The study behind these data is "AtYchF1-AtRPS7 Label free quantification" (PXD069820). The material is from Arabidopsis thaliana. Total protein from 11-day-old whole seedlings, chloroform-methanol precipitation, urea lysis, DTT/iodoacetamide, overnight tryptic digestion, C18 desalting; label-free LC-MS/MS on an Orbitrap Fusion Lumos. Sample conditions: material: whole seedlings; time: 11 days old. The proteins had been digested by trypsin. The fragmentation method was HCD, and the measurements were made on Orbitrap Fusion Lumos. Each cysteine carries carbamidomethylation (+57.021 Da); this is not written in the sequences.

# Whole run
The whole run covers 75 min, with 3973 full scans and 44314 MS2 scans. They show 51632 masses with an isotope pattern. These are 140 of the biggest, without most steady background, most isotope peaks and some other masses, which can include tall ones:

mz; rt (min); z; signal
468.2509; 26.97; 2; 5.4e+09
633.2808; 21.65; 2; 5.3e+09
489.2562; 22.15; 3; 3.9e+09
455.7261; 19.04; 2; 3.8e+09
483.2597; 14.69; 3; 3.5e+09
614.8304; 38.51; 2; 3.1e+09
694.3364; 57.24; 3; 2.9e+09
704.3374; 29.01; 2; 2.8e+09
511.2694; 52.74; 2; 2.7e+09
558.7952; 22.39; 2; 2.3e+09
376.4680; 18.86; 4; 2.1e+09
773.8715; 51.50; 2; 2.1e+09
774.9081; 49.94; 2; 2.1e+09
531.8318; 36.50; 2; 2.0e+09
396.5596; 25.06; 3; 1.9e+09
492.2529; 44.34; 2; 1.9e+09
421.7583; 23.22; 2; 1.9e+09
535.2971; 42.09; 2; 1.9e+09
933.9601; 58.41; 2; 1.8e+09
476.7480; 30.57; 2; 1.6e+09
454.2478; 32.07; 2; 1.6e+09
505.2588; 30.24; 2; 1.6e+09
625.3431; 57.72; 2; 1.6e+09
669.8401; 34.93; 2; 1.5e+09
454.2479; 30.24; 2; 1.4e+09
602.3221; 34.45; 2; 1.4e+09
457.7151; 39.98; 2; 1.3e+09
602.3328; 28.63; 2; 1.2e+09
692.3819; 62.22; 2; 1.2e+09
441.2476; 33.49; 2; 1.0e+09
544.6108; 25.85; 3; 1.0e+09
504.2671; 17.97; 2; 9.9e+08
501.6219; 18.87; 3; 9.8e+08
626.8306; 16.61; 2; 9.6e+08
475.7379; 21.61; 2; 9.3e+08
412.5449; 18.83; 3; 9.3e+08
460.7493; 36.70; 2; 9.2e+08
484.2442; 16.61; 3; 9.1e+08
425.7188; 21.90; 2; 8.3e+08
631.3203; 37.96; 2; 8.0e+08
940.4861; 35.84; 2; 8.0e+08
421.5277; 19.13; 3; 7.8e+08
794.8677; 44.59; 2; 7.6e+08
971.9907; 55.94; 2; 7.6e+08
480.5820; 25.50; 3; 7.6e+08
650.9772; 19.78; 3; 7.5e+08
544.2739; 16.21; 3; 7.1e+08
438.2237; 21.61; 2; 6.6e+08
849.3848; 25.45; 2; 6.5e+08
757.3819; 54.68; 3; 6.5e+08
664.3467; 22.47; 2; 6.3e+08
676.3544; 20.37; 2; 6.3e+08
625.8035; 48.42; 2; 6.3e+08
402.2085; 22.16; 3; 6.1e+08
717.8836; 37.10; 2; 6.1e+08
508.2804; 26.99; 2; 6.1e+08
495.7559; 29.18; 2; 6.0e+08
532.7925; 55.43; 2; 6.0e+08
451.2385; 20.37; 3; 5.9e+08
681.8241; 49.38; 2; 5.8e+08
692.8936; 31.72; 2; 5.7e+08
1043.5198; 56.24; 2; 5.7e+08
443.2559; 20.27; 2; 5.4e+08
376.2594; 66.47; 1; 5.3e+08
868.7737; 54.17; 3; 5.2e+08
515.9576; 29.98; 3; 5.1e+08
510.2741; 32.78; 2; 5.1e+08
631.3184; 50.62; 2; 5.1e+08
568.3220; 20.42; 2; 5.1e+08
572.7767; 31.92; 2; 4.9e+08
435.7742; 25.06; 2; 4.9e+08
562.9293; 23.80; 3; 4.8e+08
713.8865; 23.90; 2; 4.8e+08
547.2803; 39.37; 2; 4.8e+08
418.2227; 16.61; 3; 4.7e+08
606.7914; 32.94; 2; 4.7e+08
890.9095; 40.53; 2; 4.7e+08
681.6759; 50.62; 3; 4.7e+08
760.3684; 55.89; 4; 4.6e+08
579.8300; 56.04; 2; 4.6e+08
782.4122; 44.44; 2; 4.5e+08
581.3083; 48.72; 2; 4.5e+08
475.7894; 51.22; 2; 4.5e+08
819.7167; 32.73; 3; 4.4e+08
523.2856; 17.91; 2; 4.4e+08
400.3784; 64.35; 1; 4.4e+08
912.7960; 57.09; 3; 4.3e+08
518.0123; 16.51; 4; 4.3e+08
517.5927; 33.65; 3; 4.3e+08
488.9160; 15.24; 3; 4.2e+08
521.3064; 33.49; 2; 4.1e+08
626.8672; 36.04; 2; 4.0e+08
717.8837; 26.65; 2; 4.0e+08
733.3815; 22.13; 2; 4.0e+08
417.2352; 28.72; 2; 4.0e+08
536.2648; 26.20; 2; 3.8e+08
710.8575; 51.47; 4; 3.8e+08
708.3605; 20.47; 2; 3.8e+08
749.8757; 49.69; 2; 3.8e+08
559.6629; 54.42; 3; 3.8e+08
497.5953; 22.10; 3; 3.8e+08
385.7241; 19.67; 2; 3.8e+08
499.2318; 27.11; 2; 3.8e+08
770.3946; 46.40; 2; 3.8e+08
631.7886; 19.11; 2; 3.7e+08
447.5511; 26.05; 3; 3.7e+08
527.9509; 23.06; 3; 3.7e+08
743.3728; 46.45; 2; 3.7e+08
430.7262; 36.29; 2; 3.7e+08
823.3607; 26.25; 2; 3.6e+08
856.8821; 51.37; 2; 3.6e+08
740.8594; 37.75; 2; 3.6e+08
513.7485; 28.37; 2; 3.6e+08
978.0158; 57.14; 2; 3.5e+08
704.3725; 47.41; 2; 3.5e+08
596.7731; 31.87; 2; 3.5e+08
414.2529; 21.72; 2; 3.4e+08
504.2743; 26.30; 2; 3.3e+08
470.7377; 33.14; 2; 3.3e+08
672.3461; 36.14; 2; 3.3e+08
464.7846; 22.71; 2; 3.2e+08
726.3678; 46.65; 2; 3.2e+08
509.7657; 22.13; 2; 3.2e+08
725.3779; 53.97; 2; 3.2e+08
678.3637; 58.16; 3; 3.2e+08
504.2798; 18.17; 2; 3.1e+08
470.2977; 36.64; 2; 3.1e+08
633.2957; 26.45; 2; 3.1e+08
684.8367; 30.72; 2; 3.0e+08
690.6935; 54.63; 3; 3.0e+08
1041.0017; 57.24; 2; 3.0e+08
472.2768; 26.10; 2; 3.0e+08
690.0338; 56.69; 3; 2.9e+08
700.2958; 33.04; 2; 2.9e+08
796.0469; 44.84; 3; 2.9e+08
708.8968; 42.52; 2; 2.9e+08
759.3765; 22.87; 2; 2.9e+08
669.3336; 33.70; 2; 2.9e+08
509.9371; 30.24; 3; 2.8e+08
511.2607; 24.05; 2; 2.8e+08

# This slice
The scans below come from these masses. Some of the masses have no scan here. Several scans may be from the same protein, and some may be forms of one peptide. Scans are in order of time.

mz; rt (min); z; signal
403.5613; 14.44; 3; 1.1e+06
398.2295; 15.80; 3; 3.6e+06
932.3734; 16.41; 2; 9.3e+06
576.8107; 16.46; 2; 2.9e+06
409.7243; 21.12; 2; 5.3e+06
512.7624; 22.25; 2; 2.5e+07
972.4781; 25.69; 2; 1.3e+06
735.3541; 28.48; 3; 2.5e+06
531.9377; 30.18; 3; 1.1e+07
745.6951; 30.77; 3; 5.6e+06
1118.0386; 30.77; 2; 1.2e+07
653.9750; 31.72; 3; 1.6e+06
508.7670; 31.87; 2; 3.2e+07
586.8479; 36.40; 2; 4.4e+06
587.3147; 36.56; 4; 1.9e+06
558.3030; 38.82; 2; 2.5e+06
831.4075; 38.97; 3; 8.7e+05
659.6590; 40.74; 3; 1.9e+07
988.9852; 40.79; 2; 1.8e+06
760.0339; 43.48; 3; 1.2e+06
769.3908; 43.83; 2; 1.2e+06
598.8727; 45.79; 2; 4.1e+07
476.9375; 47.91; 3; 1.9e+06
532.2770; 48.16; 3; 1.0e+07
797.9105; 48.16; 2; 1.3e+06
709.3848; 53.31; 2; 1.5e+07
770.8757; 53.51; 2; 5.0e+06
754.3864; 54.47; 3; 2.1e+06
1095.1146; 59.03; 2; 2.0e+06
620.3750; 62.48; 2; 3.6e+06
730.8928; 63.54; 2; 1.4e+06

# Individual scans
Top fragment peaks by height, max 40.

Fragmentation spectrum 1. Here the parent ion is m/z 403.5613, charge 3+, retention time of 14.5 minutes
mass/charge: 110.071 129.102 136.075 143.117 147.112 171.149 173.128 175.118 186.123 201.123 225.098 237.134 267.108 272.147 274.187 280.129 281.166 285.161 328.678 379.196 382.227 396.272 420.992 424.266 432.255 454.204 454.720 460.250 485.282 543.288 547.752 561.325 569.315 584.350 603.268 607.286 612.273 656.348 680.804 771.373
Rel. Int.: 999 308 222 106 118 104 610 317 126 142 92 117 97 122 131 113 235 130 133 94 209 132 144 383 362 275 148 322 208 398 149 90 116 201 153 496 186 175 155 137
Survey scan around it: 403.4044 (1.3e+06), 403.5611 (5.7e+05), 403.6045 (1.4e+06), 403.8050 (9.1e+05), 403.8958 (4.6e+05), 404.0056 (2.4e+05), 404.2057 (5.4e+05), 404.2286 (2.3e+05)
Peptide call: RAPVHVNLM(+15.99)R
Conf.: high
Annotation:
immonium H: 110.071
b4: 424.266
y1: 175.118
b5 2+: 281.166
precursor-CH4SO 3+: 382.227
y4-CH4SO: 485.282
y5-CH4SO: 584.350
a4: 396.272
b5: 561.325

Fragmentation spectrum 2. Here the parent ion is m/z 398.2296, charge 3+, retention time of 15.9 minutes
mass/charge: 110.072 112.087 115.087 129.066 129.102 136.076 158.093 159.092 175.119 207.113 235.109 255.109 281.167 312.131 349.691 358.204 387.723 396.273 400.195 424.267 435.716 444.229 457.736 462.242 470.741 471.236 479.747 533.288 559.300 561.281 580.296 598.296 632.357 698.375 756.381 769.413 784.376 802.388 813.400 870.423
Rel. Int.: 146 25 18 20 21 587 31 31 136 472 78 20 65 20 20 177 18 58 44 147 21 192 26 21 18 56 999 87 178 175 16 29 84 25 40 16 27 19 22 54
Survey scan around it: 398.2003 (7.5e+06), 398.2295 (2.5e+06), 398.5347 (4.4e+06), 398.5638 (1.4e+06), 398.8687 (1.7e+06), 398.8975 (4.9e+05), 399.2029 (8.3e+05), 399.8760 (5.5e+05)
Compared with scan 1, this peptide measures about 16.00 Da lighter. The peaks in common include scan 1's b4, b5 2+ and y1.
Peptide call: RAPVHVNLMR
Conf.: very high
Annotation:
b4: 424.267
immonium H: 110.072
y1: 175.119
y4: 533.288
y5: 632.357
b5 2+: 281.167
a4: 396.273
y1-NH3: 158.093
immonium R-NH3: 112.087
b7 2+: 387.723
y6: 769.413

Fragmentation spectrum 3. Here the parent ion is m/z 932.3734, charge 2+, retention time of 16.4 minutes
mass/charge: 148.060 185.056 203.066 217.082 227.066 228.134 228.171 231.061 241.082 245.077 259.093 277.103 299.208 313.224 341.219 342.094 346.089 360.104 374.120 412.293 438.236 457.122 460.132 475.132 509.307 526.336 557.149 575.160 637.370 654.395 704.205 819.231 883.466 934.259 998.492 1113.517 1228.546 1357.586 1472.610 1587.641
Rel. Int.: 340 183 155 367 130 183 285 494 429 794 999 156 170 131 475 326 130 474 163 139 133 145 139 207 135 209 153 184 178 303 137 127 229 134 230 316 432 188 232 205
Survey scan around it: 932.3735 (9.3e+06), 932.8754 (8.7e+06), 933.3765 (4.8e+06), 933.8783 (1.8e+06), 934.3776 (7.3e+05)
Peptide call: VKALNGAGGDDDDEDDEE
Conf.: very high
Annotation:
y2-H2O: 259.093
DE internal: 245.077
DD internal: 231.061
DDE internal: 360.104
b13: 1228.546
DE-CO internal: 217.082
y1: 148.060
DDE-H2O internal: 342.094
b12: 1113.517
b7: 654.395
b2: 228.171
b15: 1472.610
b11: 998.492
b10: 883.466
b5: 526.336
DDDE internal: 475.132
b16: 1587.641
b14: 1357.586
LN internal: 228.134
b7-NH3: 637.370
b3: 299.208
y3-H2O: 374.120
y2: 277.103
DD-CO internal: 203.066
b4: 412.293
b5-NH3: 509.307
KAL internal: 313.224
DE-H2O internal: 227.066
DDD internal: 346.089

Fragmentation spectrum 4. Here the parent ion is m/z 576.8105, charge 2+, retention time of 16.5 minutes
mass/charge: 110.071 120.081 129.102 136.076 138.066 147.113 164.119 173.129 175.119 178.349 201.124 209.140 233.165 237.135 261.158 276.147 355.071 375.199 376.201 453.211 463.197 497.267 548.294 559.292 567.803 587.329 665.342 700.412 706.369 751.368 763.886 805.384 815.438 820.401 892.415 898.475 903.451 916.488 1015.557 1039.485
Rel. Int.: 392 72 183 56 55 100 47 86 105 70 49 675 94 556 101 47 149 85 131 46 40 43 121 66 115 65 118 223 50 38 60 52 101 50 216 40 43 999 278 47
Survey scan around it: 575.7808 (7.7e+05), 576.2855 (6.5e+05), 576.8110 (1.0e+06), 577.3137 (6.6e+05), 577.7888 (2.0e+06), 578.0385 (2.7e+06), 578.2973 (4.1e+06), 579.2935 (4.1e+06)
Peptide call: HVTDLANQVR
Conf.: very high
Annotation:
y8: 916.488
a2: 209.140
b2: 237.135
immonium H: 110.071
y9: 1015.557
y6: 700.412
precursor-H2O 2+: 567.803
y1: 175.119
y7: 815.438
VT-CO internal: 173.129
y5: 587.329
VT internal: 201.124
b4: 453.211
y8-H2O: 898.475
b7: 751.368

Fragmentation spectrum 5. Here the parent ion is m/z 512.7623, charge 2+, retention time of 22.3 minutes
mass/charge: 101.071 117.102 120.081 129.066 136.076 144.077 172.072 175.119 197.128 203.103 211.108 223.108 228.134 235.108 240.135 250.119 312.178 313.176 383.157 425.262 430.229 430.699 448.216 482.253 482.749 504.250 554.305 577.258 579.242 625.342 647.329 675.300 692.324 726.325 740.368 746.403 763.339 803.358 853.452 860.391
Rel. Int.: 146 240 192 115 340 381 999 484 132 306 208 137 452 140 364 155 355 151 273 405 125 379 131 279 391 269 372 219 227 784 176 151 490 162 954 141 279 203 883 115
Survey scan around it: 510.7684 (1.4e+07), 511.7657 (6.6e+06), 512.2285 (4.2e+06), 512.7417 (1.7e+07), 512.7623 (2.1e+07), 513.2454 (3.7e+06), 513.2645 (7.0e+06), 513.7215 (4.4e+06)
Peptide call: (+43.01)-QLDAEIHR
Conf.: high
Annotation:
b1: 172.072
y6: 740.368
y7: 853.452
y5: 625.342
y1: 175.119
y3: 425.262
a1: 144.077
y4: 554.305
y2: 312.178
b3-NH3: 383.157
precursor-NH3 2+: 504.250
y5 2+: 313.176
immonium Q: 101.071

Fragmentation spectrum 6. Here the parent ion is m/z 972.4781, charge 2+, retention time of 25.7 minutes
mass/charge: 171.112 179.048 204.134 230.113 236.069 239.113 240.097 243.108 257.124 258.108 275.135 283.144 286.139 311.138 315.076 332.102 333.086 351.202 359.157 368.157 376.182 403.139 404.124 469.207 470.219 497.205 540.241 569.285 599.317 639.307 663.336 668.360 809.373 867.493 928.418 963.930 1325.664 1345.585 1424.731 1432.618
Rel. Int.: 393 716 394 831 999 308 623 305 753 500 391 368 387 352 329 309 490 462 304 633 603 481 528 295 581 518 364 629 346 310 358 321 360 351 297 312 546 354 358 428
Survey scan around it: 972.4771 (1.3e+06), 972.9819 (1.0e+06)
Peptide call: VAENGSVAKPVTGDVVANGC
Conf.: high
Annotation:
y2: 236.069
y1: 179.048
PVTGD internal: 470.219
b14: 1325.664
y4-NH3: 404.124
y3-NH3: 333.086
y4-H2O: 403.139
b2: 171.112
b6-H2O: 540.241
b15: 1424.731
b14 2+: 663.336
b7-H2O: 639.307
y3-H2O: 332.102
ANG internal: 243.108

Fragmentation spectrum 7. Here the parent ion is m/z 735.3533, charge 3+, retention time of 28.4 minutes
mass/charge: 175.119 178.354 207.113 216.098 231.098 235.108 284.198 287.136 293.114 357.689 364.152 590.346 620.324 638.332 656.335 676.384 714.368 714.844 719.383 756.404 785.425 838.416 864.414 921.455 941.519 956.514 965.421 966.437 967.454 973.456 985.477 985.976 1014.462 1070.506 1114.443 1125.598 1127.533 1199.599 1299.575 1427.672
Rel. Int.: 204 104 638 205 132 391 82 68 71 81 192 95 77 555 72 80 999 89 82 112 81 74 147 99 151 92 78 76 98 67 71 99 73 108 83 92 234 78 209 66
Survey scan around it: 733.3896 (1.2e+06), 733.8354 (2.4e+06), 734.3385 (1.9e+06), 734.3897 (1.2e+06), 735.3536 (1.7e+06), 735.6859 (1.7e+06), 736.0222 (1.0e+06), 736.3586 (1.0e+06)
Peptide call: AYEINSVKGDGPGSDPQQWR
Conf.: moderate
Next best: AYELNSVKGDGPGSDPQQWR (very low)
Leucine and isoleucine cannot be told apart here.
Annotation (first sequence):
y5: 714.368
a2: 207.113
b2: 235.108
y10: 1127.533
y12: 1299.575
y1: 175.119
b3: 364.152
y16 2+: 864.414
y9: 1070.506
y18 2+ isotope: 985.976
y5 2+: 357.689
y18 2+: 985.477
YE internal: 293.114
y8: 973.456
y13: 1427.672

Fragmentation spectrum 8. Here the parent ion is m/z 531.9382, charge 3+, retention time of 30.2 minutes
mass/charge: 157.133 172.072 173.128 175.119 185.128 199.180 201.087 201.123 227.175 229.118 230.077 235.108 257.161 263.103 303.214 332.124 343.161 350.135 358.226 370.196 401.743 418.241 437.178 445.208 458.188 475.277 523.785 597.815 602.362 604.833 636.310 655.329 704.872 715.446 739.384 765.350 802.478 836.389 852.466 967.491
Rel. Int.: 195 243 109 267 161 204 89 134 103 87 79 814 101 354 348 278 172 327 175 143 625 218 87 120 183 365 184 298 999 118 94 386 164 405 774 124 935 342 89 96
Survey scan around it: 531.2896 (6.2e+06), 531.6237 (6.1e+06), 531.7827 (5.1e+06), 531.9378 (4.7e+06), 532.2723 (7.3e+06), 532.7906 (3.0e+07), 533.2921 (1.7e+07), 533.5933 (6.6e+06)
Peptide call: (+43.01)-GALDGGLDIPHSDKR
Conf.: high
Annotation:
y6: 739.384
y12 2+: 655.329
y2: 303.214
y11 2+: 597.815
y1: 175.119
b2: 172.072
y3: 418.241
LDGG internal: 343.161
y6 2+: 370.196
a3: 257.161
y8: 967.491
y7: 852.466
PHSD internal: 437.178
DGG internal: 230.077

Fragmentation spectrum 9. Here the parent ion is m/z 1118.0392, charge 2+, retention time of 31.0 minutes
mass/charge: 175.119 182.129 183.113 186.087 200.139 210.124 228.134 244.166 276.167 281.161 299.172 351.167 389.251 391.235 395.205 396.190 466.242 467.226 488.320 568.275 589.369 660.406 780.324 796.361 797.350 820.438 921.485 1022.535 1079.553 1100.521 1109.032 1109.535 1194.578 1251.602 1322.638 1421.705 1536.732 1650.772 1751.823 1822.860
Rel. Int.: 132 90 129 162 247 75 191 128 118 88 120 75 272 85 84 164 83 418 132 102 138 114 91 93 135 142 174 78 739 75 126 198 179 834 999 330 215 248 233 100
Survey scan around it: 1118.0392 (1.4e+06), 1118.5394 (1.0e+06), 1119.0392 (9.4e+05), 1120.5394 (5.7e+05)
Peptide call: QVANATNDVAGDGTTCATVLTR
Conf.: very high
Annotation:
y13: 1322.638
y12: 1251.602
y10: 1079.553
b5-NH3: 467.226
y14: 1421.705
y3: 389.251
y16: 1650.772
a2: 200.139
y17: 1751.823
y15: 1536.732
precursor-NH3 2+: 1109.535
b2: 228.134
y11: 1194.578
y8: 921.485
b4-NH3: 396.190
AN internal: 186.087
y7: 820.438
y5: 589.369
b8-NH3: 797.350
y1: 175.119
y4: 488.320
precursor-H2O 2+: 1109.032
b3: 299.172
y2: 276.167
y6: 660.406
b6-NH3: 568.275
y18: 1822.860
b8-H2O: 796.361
b3-H2O: 281.161
b4-H2O: 395.205
b5-H2O: 466.242
y9: 1022.535
b2-H2O: 210.124

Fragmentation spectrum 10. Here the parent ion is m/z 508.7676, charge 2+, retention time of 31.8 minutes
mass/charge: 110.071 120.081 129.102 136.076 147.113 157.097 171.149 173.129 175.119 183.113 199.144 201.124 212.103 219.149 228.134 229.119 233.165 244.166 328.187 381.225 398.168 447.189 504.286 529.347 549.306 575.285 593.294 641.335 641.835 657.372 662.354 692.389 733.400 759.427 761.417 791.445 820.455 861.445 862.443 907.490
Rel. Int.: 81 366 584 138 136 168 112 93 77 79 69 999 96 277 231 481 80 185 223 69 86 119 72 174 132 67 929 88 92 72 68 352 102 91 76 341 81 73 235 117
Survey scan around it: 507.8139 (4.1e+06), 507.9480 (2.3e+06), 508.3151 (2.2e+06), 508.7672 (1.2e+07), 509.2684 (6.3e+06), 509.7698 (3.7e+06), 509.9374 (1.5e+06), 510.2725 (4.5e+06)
Peptide call: GVEDLADAVK
Conf.: low
Annotation:
a2: 129.102
b2: 157.097
y1: 147.113

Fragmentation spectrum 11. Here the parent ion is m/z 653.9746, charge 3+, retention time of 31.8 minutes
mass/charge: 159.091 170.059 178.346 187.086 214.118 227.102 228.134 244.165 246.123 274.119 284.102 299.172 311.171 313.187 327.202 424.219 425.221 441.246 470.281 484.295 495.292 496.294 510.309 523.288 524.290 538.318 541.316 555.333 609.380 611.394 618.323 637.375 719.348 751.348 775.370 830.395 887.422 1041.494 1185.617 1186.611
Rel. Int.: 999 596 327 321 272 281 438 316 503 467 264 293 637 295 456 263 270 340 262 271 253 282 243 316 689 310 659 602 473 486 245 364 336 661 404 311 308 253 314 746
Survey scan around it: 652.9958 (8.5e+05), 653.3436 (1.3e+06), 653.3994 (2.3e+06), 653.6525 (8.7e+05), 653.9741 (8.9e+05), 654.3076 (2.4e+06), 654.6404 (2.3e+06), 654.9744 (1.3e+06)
Peptide call: WNEENTPEKVDWEGVK
Conf.: high
Annotation:
immonium W: 159.091
y10: 1186.611
y14 2+: 830.395
y15 2+: 887.422
b2-NH3: 284.102
y5: 618.323

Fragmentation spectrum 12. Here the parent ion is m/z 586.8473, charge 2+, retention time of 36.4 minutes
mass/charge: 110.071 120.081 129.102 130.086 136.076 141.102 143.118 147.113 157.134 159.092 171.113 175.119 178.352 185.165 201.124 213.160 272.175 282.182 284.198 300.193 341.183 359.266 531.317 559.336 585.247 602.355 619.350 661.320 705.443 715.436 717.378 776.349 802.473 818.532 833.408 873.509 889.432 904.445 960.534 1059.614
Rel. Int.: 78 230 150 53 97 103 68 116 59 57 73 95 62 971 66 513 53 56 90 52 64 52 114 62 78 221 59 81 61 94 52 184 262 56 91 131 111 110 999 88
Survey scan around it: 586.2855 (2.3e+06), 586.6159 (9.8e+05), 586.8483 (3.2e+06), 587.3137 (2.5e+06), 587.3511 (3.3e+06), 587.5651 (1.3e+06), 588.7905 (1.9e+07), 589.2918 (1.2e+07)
Peptide call: IVSASIAGDIVK
Conf.: very high
Annotation:
y10: 960.534
a2: 185.165
b2: 213.160
y8: 802.473
y6: 602.355
y1-H2O: 129.102
y9: 873.509
y1: 147.113
y5: 531.317
y7: 715.436
y11: 1059.614
SI internal: 201.124
b3-H2O: 282.182
y1-NH3: 130.086
b3: 300.193
y3: 359.266

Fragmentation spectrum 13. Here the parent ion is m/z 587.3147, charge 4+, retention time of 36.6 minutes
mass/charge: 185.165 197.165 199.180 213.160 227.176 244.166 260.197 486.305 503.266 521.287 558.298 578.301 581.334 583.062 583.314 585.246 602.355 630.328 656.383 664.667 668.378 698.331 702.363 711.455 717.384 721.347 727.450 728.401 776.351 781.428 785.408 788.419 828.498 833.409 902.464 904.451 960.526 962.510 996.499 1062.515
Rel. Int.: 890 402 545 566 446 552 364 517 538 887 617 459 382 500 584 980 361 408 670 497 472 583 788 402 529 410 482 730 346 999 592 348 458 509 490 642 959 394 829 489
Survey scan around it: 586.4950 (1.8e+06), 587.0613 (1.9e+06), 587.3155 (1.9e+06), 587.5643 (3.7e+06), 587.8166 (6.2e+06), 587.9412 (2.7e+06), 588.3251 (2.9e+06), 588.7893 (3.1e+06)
Peptide call: KLLGEDEPEKLQTHFSAYIK
Conf.: high
Annotation:
y13 2+: 781.428
y13 3+: 521.287
y17 2+: 996.499
y18 3+: 702.363
y6: 728.401
b7: 785.408
precursor-NH3 4+ isotope: 583.314
precursor-NH3 4+: 583.062
y17 3+: 664.667
y11 2+: 668.378
b17 2+: 962.510
y5: 581.334
y2: 260.197
Likely also present: HAFDNLCNADLNDLK, 3+, precursor 587.27. Ions: b5 585.246, y5 602.355, b6 698.331, y6 717.384, y7 788.419, y8 902.464

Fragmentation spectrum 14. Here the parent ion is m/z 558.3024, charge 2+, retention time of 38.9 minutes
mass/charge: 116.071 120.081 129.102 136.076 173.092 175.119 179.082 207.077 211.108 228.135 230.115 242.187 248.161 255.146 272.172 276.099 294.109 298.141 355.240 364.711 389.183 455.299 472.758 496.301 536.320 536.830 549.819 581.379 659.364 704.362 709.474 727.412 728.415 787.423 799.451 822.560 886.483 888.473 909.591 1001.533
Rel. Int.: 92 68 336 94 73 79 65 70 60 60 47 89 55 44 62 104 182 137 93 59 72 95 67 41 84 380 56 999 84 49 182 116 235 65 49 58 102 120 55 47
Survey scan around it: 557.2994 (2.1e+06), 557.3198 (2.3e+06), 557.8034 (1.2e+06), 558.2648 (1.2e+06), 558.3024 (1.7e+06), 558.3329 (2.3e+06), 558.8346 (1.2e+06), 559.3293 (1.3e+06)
Peptide call: KVDNFSHLR
Conf.: low
Annotation:
y5: 659.364
y1: 175.119
immonium F: 120.081

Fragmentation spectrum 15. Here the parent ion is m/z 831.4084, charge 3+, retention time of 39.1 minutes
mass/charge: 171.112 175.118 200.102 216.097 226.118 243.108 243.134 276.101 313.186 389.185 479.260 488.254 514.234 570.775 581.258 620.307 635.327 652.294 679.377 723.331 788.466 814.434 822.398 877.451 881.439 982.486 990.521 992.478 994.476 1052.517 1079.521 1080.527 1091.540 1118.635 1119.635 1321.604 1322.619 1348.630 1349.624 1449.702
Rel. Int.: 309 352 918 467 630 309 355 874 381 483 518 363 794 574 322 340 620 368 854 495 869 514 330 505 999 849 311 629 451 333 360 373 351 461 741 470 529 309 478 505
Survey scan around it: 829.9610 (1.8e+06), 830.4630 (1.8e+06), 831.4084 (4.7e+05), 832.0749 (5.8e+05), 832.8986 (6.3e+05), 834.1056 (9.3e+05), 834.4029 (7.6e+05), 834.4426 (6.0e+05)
Peptide call: SGMLVQDPSKKDDVDEIFNQAR
Conf.: very high
Annotation:
y15 2+: 881.439
b3: 276.101
y8: 992.478
y5: 635.327
y12: 1449.702
y7: 877.451
b4: 389.185
y11: 1321.604
b18-NH3 2+: 994.476
PSK internal: 313.186
y11-H2O 2+: 652.294
b5: 488.254
y1: 175.118
y9: 1091.540
y18 2+: 1052.517

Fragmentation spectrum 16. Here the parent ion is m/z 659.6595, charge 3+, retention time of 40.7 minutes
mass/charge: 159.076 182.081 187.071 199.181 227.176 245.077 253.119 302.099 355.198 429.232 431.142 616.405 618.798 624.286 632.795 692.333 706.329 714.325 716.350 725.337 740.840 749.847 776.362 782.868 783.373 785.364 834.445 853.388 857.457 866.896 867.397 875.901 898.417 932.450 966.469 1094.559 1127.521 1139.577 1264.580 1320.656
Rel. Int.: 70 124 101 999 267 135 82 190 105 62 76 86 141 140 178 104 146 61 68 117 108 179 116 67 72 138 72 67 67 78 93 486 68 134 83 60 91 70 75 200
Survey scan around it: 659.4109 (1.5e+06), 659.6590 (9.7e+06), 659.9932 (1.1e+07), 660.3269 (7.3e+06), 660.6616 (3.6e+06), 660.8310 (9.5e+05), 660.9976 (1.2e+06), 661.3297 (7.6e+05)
Peptide call: LLGEDEPEKLQTHFSAY
Conf.: very high
Annotation:
a2: 199.181
y15 2+: 875.901
b2: 227.176
y11: 1320.656
GED internal: 302.099
y5: 624.286
ED internal: 245.077
y16 2+: 932.450
y1: 182.081
PEK internal: 355.198
GE internal: 187.071
y15-NH3 2+: 867.397
y8: 966.469
y2: 253.119
y15-H2O 2+: 866.896
GEDE internal: 431.142
y13 2+ isotope: 783.373
SA internal: 159.076
y12-H2O 2+: 716.350
y13 2+: 782.868
y7: 853.388
y9: 1094.559

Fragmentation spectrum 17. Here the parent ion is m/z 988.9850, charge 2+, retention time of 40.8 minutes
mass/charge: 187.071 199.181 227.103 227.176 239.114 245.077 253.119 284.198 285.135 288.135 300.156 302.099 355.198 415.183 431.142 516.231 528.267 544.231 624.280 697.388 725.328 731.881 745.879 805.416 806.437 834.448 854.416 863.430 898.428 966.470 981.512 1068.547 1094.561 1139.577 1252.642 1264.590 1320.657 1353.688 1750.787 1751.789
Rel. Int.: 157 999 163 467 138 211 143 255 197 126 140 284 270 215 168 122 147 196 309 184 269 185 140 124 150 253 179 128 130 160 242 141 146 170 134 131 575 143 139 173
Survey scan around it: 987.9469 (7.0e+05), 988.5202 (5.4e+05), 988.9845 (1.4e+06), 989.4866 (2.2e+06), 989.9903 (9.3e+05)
The same neutral mass as scan 16, in a different charge state and at about the same time. Shared peaks include scan 16's b2, y2, y5, y8, y9 and y11.
Peptide call: LLGEDEPEKLQTHFSAY
Conf.: very high
Annotation:
a2: 199.181
y11: 1320.657
b2: 227.176
y5: 624.280
GED internal: 302.099
PEK internal: 355.198
y6: 725.328
b3: 284.198
LGED internal: 415.183
ED internal: 245.077
HF internal: 285.135
PEKLQT internal: 697.388
b15-NH3 2+: 854.416
y15 isotope: 1751.789
GEDE internal: 431.142
EP internal: 227.103
y8: 966.470
GE internal: 187.071
b5: 528.267
y9: 1094.561
b12: 1353.688
y2: 253.119
b13 2+: 745.879
LGE internal: 300.156
y15: 1750.787
TH internal: 239.114
b11: 1252.642

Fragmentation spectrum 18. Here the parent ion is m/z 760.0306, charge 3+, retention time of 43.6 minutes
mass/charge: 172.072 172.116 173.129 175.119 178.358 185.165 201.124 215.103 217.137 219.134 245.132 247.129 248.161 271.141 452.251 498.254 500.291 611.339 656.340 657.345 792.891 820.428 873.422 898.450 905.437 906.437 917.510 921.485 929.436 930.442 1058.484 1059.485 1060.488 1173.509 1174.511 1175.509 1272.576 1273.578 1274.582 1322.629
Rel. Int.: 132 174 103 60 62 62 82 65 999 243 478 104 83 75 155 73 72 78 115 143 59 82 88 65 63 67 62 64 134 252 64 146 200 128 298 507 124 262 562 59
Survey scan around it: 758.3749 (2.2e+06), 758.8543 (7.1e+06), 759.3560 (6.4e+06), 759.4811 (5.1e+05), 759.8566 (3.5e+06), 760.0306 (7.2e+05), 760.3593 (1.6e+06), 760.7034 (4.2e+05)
Peptide call: (+43.01)-QVANATNDVAGDGTTCATVLTR
Conf.: low
Annotation:
b1: 172.072
y7: 820.428
b2: 271.141
y8: 921.485
y1: 175.119
y13: 1322.629

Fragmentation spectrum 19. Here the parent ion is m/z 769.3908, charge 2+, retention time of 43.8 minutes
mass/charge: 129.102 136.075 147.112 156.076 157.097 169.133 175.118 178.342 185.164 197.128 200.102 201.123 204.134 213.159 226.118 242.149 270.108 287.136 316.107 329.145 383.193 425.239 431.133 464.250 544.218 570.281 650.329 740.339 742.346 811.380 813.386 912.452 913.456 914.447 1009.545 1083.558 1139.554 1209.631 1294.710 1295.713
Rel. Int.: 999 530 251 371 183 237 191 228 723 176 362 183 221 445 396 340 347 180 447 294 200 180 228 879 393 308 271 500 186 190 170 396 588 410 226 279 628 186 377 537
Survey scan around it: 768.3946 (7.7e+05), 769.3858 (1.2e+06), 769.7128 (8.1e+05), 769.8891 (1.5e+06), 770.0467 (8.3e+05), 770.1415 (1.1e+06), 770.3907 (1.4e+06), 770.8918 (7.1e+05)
Peptide call: unassigned

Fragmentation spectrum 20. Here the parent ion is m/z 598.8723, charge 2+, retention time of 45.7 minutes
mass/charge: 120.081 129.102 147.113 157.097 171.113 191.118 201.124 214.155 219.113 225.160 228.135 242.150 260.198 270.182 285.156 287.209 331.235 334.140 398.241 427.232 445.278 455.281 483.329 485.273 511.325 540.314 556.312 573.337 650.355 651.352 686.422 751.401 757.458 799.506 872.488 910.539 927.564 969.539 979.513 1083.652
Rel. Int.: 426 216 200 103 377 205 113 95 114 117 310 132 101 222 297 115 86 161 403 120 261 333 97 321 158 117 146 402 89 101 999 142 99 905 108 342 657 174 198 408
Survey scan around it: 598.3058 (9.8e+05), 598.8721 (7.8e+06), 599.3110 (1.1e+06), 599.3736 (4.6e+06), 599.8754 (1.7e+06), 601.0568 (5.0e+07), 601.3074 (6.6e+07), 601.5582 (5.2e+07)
Peptide call: IGVQIIQNALK
Conf.: very high
Annotation:
y6: 686.422
y7: 799.506
y8: 927.564
y10: 1083.652
b4: 398.241
y5: 573.337
b2: 171.113
y8-NH3: 910.539
VQ internal: 228.135
GVQ internal: 285.156
y4: 445.278
b3: 270.182
y1-H2O: 129.102
y1: 147.113
b5: 511.325
y5-NH3: 556.312
QI internal: 242.150
IQNA internal: 427.232
GV internal: 157.097
y2: 260.198
a5: 483.329
QI-CO internal: 214.155
y3: 331.235

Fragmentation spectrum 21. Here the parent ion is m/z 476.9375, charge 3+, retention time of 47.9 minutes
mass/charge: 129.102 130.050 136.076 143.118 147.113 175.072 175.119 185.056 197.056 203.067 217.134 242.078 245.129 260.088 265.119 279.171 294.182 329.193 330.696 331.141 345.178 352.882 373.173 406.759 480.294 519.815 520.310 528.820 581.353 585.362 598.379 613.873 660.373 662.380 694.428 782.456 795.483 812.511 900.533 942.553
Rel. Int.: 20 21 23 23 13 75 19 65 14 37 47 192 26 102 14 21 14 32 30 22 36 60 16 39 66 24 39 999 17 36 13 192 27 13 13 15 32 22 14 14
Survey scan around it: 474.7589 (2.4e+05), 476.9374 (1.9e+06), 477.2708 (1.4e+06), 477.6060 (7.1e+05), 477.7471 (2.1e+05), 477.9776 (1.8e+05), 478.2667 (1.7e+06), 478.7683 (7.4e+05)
Peptide call: DSGLPFTIIRPGR
Conf.: very high
Annotation:
y9 2+: 528.820
b3-H2O: 242.078
y11 2+: 613.873
b3: 260.088
a2: 175.072
y8 2+: 480.294
b2-H2O: 185.056
PF-CO internal: 217.134
y9-NH3 2+: 520.310
y7 2+: 406.759
b2: 203.067
a4: 345.178
y10 2+: 585.362
y3: 329.193
y7-NH3: 795.483
PF internal: 245.129
y9-H2O 2+: 519.815
y7: 812.511
y1: 175.119
y5-NH3: 581.353
b4: 373.173
y8-NH3: 942.553
y5: 598.379

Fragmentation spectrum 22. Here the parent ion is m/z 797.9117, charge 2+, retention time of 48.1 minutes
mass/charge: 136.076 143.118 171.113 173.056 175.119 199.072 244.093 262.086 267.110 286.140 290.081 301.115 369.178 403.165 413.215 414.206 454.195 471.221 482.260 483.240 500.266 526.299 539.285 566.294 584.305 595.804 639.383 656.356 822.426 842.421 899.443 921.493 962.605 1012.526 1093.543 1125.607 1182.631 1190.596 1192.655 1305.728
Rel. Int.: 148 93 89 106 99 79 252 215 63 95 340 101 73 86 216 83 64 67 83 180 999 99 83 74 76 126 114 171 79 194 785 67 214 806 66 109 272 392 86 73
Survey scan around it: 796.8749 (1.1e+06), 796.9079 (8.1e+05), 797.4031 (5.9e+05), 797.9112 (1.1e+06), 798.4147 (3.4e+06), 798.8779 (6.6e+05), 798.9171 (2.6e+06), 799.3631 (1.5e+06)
Peptide call: CELDDPLILIHEK
Conf.: very high
Annotation:
b2: 290.081
y3: 413.215
a2: 262.086
y8: 962.605
y5: 639.383
y4: 526.299
b3: 403.165
y10: 1192.655
y11: 1305.728
Likely also present: GLDQGILGGEGVPPMR, 2+, precursor 798.42. Ions: b2 171.113, y1 175.119, b3 286.140, b5 471.221, y4 500.266, b6 584.305, y6 656.356, y8 842.421, y9 899.443, y10 1012.526, y11 1125.607, y12 1182.631

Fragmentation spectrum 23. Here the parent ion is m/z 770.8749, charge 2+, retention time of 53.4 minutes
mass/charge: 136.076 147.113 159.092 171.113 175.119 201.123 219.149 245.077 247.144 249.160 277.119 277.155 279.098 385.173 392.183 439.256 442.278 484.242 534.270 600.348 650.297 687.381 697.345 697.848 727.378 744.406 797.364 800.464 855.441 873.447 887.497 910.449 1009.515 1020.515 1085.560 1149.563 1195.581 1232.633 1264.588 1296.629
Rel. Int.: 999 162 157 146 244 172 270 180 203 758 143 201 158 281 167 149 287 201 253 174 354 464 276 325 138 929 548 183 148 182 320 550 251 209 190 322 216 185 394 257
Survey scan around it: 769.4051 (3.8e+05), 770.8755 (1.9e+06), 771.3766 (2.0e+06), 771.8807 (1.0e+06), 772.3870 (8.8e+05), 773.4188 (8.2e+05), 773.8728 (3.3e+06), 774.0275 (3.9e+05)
Peptide call: IYDEFEPLSNWK
Conf.: high
Annotation:
immonium Y: 136.076
y6: 744.406
a2: 249.160
y10: 1264.588
y9: 1149.563
y4: 534.270
y8: 1020.515
b2: 277.155
y7: 873.447
DE internal: 245.077
LS internal: 201.123
b3: 392.183
y1: 147.113
YD internal: 279.098
immonium W: 159.092
y7-H2O: 855.441
EF internal: 277.119
y6-NH3: 727.378

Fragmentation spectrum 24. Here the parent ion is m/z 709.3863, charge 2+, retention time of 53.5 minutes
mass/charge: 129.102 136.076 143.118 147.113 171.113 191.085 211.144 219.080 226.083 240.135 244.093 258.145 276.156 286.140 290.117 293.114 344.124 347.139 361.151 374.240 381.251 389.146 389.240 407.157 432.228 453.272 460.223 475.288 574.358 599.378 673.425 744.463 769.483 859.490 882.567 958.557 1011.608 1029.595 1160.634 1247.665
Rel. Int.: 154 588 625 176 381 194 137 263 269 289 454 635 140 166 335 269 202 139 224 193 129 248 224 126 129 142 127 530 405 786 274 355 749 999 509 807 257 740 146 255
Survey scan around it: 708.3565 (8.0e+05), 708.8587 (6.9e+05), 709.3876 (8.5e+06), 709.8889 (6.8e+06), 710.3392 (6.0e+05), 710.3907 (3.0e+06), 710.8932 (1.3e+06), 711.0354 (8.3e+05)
Peptide call: GISMAVDAVVTNLK
Conf.: high
Annotation:
y8: 859.490
y9: 958.557
y10: 1029.595
b3: 258.145
a2: 143.118
y4: 475.288
y5: 574.358
b2: 171.113
y7: 744.463
SMA internal: 290.117
b3-H2O: 240.135
y6: 673.425
SM internal: 219.080
y12: 1247.665
SM-CO internal: 191.085
y3: 374.240
y1: 147.113
AVD internal: 286.140
y1-H2O: 129.102
y11: 1160.634
a5: 432.228
b5: 460.223
Likely also present: ENYELGLPIIEK, 2+, precursor 709.38. Ions: b2 244.093, y2 276.156, y3 389.240, b3 407.157, y5 599.378, y7 769.483, y8 882.567, y9 1011.608

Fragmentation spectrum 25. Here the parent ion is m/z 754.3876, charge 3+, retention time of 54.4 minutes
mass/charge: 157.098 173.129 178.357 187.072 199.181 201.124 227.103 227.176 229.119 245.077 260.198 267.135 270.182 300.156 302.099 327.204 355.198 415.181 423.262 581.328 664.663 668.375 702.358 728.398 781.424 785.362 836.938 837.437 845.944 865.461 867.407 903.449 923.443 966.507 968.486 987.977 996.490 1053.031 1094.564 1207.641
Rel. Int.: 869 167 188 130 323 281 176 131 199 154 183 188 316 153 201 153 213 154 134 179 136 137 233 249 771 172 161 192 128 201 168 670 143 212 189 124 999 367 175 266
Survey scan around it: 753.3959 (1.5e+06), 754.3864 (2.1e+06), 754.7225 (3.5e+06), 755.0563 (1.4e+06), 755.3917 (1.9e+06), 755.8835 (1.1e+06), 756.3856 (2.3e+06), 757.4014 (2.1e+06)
Relative to scan 13, this peptide measures about 85.09 Da lighter. Shared peaks include that scan's y2, y5, y6, y11 2+, y13 2+, y17 2+, y17 3+ and y18 3+.
Peptide call: (+43.01)-LLGEDEPEKLQTHFSAYIK
Conf.: high
Annotation:
y17 2+: 996.490
b1: 157.098
y13 2+: 781.424
y15 2+: 903.449
y18 2+: 1053.031
b2: 270.182
y10: 1207.641
y6: 728.398
y18 3+: 702.358
PEK internal: 355.198
y8: 966.507
GED internal: 302.099
y7: 865.461
y14-NH3 2+: 837.437
y2: 260.198
y5: 581.328
EP internal: 227.103
y9: 1094.564
y14-H2O 2+: 836.938
ED internal: 245.077
LGED internal: 415.181
b3: 327.204
LGE internal: 300.156
y11 2+: 668.375
y17 3+: 664.663
y3: 423.262
GE internal: 187.072
y14 2+: 845.944
y17-NH3 2+: 987.977

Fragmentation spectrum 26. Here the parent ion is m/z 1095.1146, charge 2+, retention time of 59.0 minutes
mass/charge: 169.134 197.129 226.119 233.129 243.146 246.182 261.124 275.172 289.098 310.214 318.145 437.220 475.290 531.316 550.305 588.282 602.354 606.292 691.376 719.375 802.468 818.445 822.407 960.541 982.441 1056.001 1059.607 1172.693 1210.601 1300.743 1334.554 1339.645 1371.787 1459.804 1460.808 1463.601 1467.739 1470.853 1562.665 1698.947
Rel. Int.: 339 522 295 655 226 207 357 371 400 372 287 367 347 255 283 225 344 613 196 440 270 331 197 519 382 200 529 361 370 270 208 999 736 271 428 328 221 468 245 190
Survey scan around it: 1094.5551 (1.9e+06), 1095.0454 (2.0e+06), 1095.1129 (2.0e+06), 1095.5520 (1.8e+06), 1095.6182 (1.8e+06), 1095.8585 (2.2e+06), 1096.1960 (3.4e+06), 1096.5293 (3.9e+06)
Compared with scan 12, the neutral mass is about 1016.53 Da heavier. Recurring here: that scan's y5, y6, y8, y10 and y11.
Peptide call: FTNKDIVAQIVSASIAGDIVK
Conf.: very high
Annotation:
y14: 1371.787
b5: 606.292
y11: 1059.607
y10: 960.541
y15: 1470.853
b6: 719.375
y12: 1172.693
y6: 602.354
b7: 818.445
y13: 1300.743
y8: 802.468
y5: 531.316
b5-H2O: 588.282
y2: 246.182
a6: 691.376
Likely also present: FGPYLCQPVIAGLGDDDKPFICTMDSIGAK, 3+, precursor 1095.86. Ions: y3 275.172, y5 475.290, y8 822.407, y9 982.441, y12 1339.645, y13 1467.739

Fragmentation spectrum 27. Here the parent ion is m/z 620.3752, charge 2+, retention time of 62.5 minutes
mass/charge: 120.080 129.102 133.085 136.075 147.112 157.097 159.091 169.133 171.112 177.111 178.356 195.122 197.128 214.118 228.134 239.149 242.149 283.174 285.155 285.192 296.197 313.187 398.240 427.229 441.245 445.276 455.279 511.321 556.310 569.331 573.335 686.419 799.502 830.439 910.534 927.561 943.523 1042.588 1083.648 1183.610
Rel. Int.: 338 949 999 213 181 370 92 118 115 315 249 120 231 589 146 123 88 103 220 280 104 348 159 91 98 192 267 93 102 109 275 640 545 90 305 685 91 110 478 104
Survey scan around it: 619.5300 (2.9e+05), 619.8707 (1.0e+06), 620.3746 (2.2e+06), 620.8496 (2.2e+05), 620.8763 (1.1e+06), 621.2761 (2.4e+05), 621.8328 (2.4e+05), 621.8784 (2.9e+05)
Compared with scan 20, this peptide measures about 43.01 Da heavier. Recurring here: scan 20's y1, y4, y5, y6, y7, y8 and y10. Moved by the same mass: that scan's b2 to 214.118, b3 to 313.187, b4 to 441.245.
Peptide call: (+43.01)-IGVQIIQNALK
Conf.: high
Annotation:
a1: 129.102
y8: 927.561
y6: 686.419
b2: 214.118
y7: 799.502
y10: 1083.648
b1: 157.097
b3: 313.187
y8-NH3: 910.534
a3: 285.192
y5: 573.335
GVQ internal: 285.155
y4: 445.276
y1: 147.112
GVQI internal: 398.240
VQ internal: 228.134
y5-NH3: 556.310
b4: 441.245
IQNA internal: 427.229
QI internal: 242.149

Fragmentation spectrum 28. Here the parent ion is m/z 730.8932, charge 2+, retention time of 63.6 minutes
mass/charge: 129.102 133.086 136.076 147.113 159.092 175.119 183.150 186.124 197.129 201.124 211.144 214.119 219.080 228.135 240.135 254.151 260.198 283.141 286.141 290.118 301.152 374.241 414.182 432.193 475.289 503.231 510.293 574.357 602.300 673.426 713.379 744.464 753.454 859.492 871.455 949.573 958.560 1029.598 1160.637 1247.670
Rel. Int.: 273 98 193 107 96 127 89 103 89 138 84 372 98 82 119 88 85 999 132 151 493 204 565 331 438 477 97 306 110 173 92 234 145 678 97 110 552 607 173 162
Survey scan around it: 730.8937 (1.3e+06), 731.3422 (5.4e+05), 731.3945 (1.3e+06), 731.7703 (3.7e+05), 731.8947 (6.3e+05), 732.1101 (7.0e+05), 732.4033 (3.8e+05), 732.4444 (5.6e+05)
Relative to scan 24, the neutral mass is about 43.01 Da heavier. Shared peaks include scan 24's y5, y6, y7, y8, y9, y10, y11 and y12. Moved by the same mass: scan 24's b3 to 301.152, b5 to 503.231.
Peptide call: (+43.01)-GISMAVDAVVTNLK
Conf.: high
Annotation:
b3-H2O: 283.141
y8: 859.492
y10: 1029.598
b4-H2O: 414.182
y9: 958.560
b3: 301.152
b5: 503.231
y4: 475.289
b2: 214.119
b4: 432.193
y5: 574.357
y1-H2O: 129.102
y7: 744.464
y3: 374.241
y11: 1160.637
y6: 673.426
y12: 1247.670
SMA internal: 290.118
IS internal: 201.124
AVD internal: 286.141
b6: 602.300
y1: 147.113
a2: 186.124
SM internal: 219.080
y2: 260.198
NL internal: 228.135

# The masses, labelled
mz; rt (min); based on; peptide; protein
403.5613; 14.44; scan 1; RAPVHVNLM(+15.99)R; PUX4 (or a close relative)
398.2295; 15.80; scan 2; RAPVHVNLMR; PUX4 (or a close relative)
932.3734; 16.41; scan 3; VKALNGAGGDDDDEDDEE; RPL5A (or a close relative)
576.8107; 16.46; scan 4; HVTDLANQVR; GGCT2;3
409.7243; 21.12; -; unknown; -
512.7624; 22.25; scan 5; (+43.01)-QLDAEIHR; RPL5A (or a close relative)
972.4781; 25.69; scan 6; VAENGSVAKPVTGDVVANGC; ECT2
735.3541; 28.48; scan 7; AYEINSVKGDGPGSDPQQWR (I or L uncertain); NAD(P)-binding domain-containing protein (A0A654FUJ6)
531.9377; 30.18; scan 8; (+43.01)-GALDGGLDIPHSDKR; RPL5A (or a close relative)
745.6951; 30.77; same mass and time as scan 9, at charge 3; QVANATNDVAGDGTTCATVLTR; CPN60 (or a close relative)
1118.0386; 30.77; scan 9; QVANATNDVAGDGTTCATVLTR; CPN60 (or a close relative)
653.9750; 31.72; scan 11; WNEENTPEKVDWEGVK; NAD(P)-binding domain-containing protein (A0A654FUJ6)
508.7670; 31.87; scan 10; GVEDLADAVK (uncertain); CPN60 (or a close relative), if the peptide is right
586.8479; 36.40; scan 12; IVSASIAGDIVK; RPL5A (or a close relative)
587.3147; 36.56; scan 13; KLLGEDEPEKLQTHFSAYIK; RPL5A (or a close relative)
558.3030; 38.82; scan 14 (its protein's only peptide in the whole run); KVDNFSHLR (uncertain); Vitellogenin-like protein (A0A654F4T2), if the peptide is right (rests on one peptide)
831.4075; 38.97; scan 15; SGMLVQDPSKKDDVDEIFNQAR; PUX4
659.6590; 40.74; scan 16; LLGEDEPEKLQTHFSAY; RPL5A (or a close relative)
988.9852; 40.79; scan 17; LLGEDEPEKLQTHFSAY; RPL5A (or a close relative)
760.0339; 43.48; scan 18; (+43.01)-QVANATNDVAGDGTTCATVLTR (only a guess); CPN60 (or a close relative), if the peptide is right
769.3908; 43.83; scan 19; unknown; -
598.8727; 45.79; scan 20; IGVQIIQNALK; CPN60 (or a close relative)
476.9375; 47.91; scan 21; DSGLPFTIIRPGR; NAD(P)-binding domain-containing protein (A0A654FUJ6)
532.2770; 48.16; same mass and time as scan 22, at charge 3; CELDDPLILIHEK; CPN60
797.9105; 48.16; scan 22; CELDDPLILIHEK; CPN60
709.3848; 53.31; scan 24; GISMAVDAVVTNLK; CPN60
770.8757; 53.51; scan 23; IYDEFEPLSNWK; At2g27140 (Q9ZVC6)
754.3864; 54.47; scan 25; (+43.01)-LLGEDEPEKLQTHFSAYIK; RPL5A (or a close relative)
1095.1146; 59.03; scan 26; FTNKDIVAQIVSASIAGDIVK; RPL5A (or a close relative)
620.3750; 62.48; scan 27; (+43.01)-IGVQIIQNALK; CPN60 (or a close relative)
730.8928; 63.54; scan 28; (+43.01)-GISMAVDAVVTNLK; CPN60

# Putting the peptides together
- Scans 1, 2 and 15: 2 peptides of Plant UBX domain-containing protein 4 (PUX4, Q8RWU7). These scans cover residues 49-70 and 158-167 of its 303 residues. 1 of the peptides could also come from a close relative.
- Scans 3, 5, 8, 12, 13, 16, 17, 25 and 26: 8 peptides of Large ribosomal subunit protein uL18z (RPL5A, Q8LBI1). These scans cover residues 55-75, 164-178, 188-195, 208-227 and 284-301 of its 301 residues. Each could also come from a close relative.
- Scans 7, 11 and 21: 3 peptides of NAD(P)-binding domain-containing protein (At4g31530, A0A654FUJ6). These scans cover residues 160-175, 225-237 and 296-315 of its 324 residues.
- Scans 9, 20, 22, 24, 27 and 28: 4 peptides of Chaperonin CPN60, mitochondrial (CPN60, P29197). These scans cover residues 106-127, 149-162, 243-255 and 468-478 of its 577 residues. 2 of the peptides could also come from a close relative. Scans 10 and 18 may belong here too.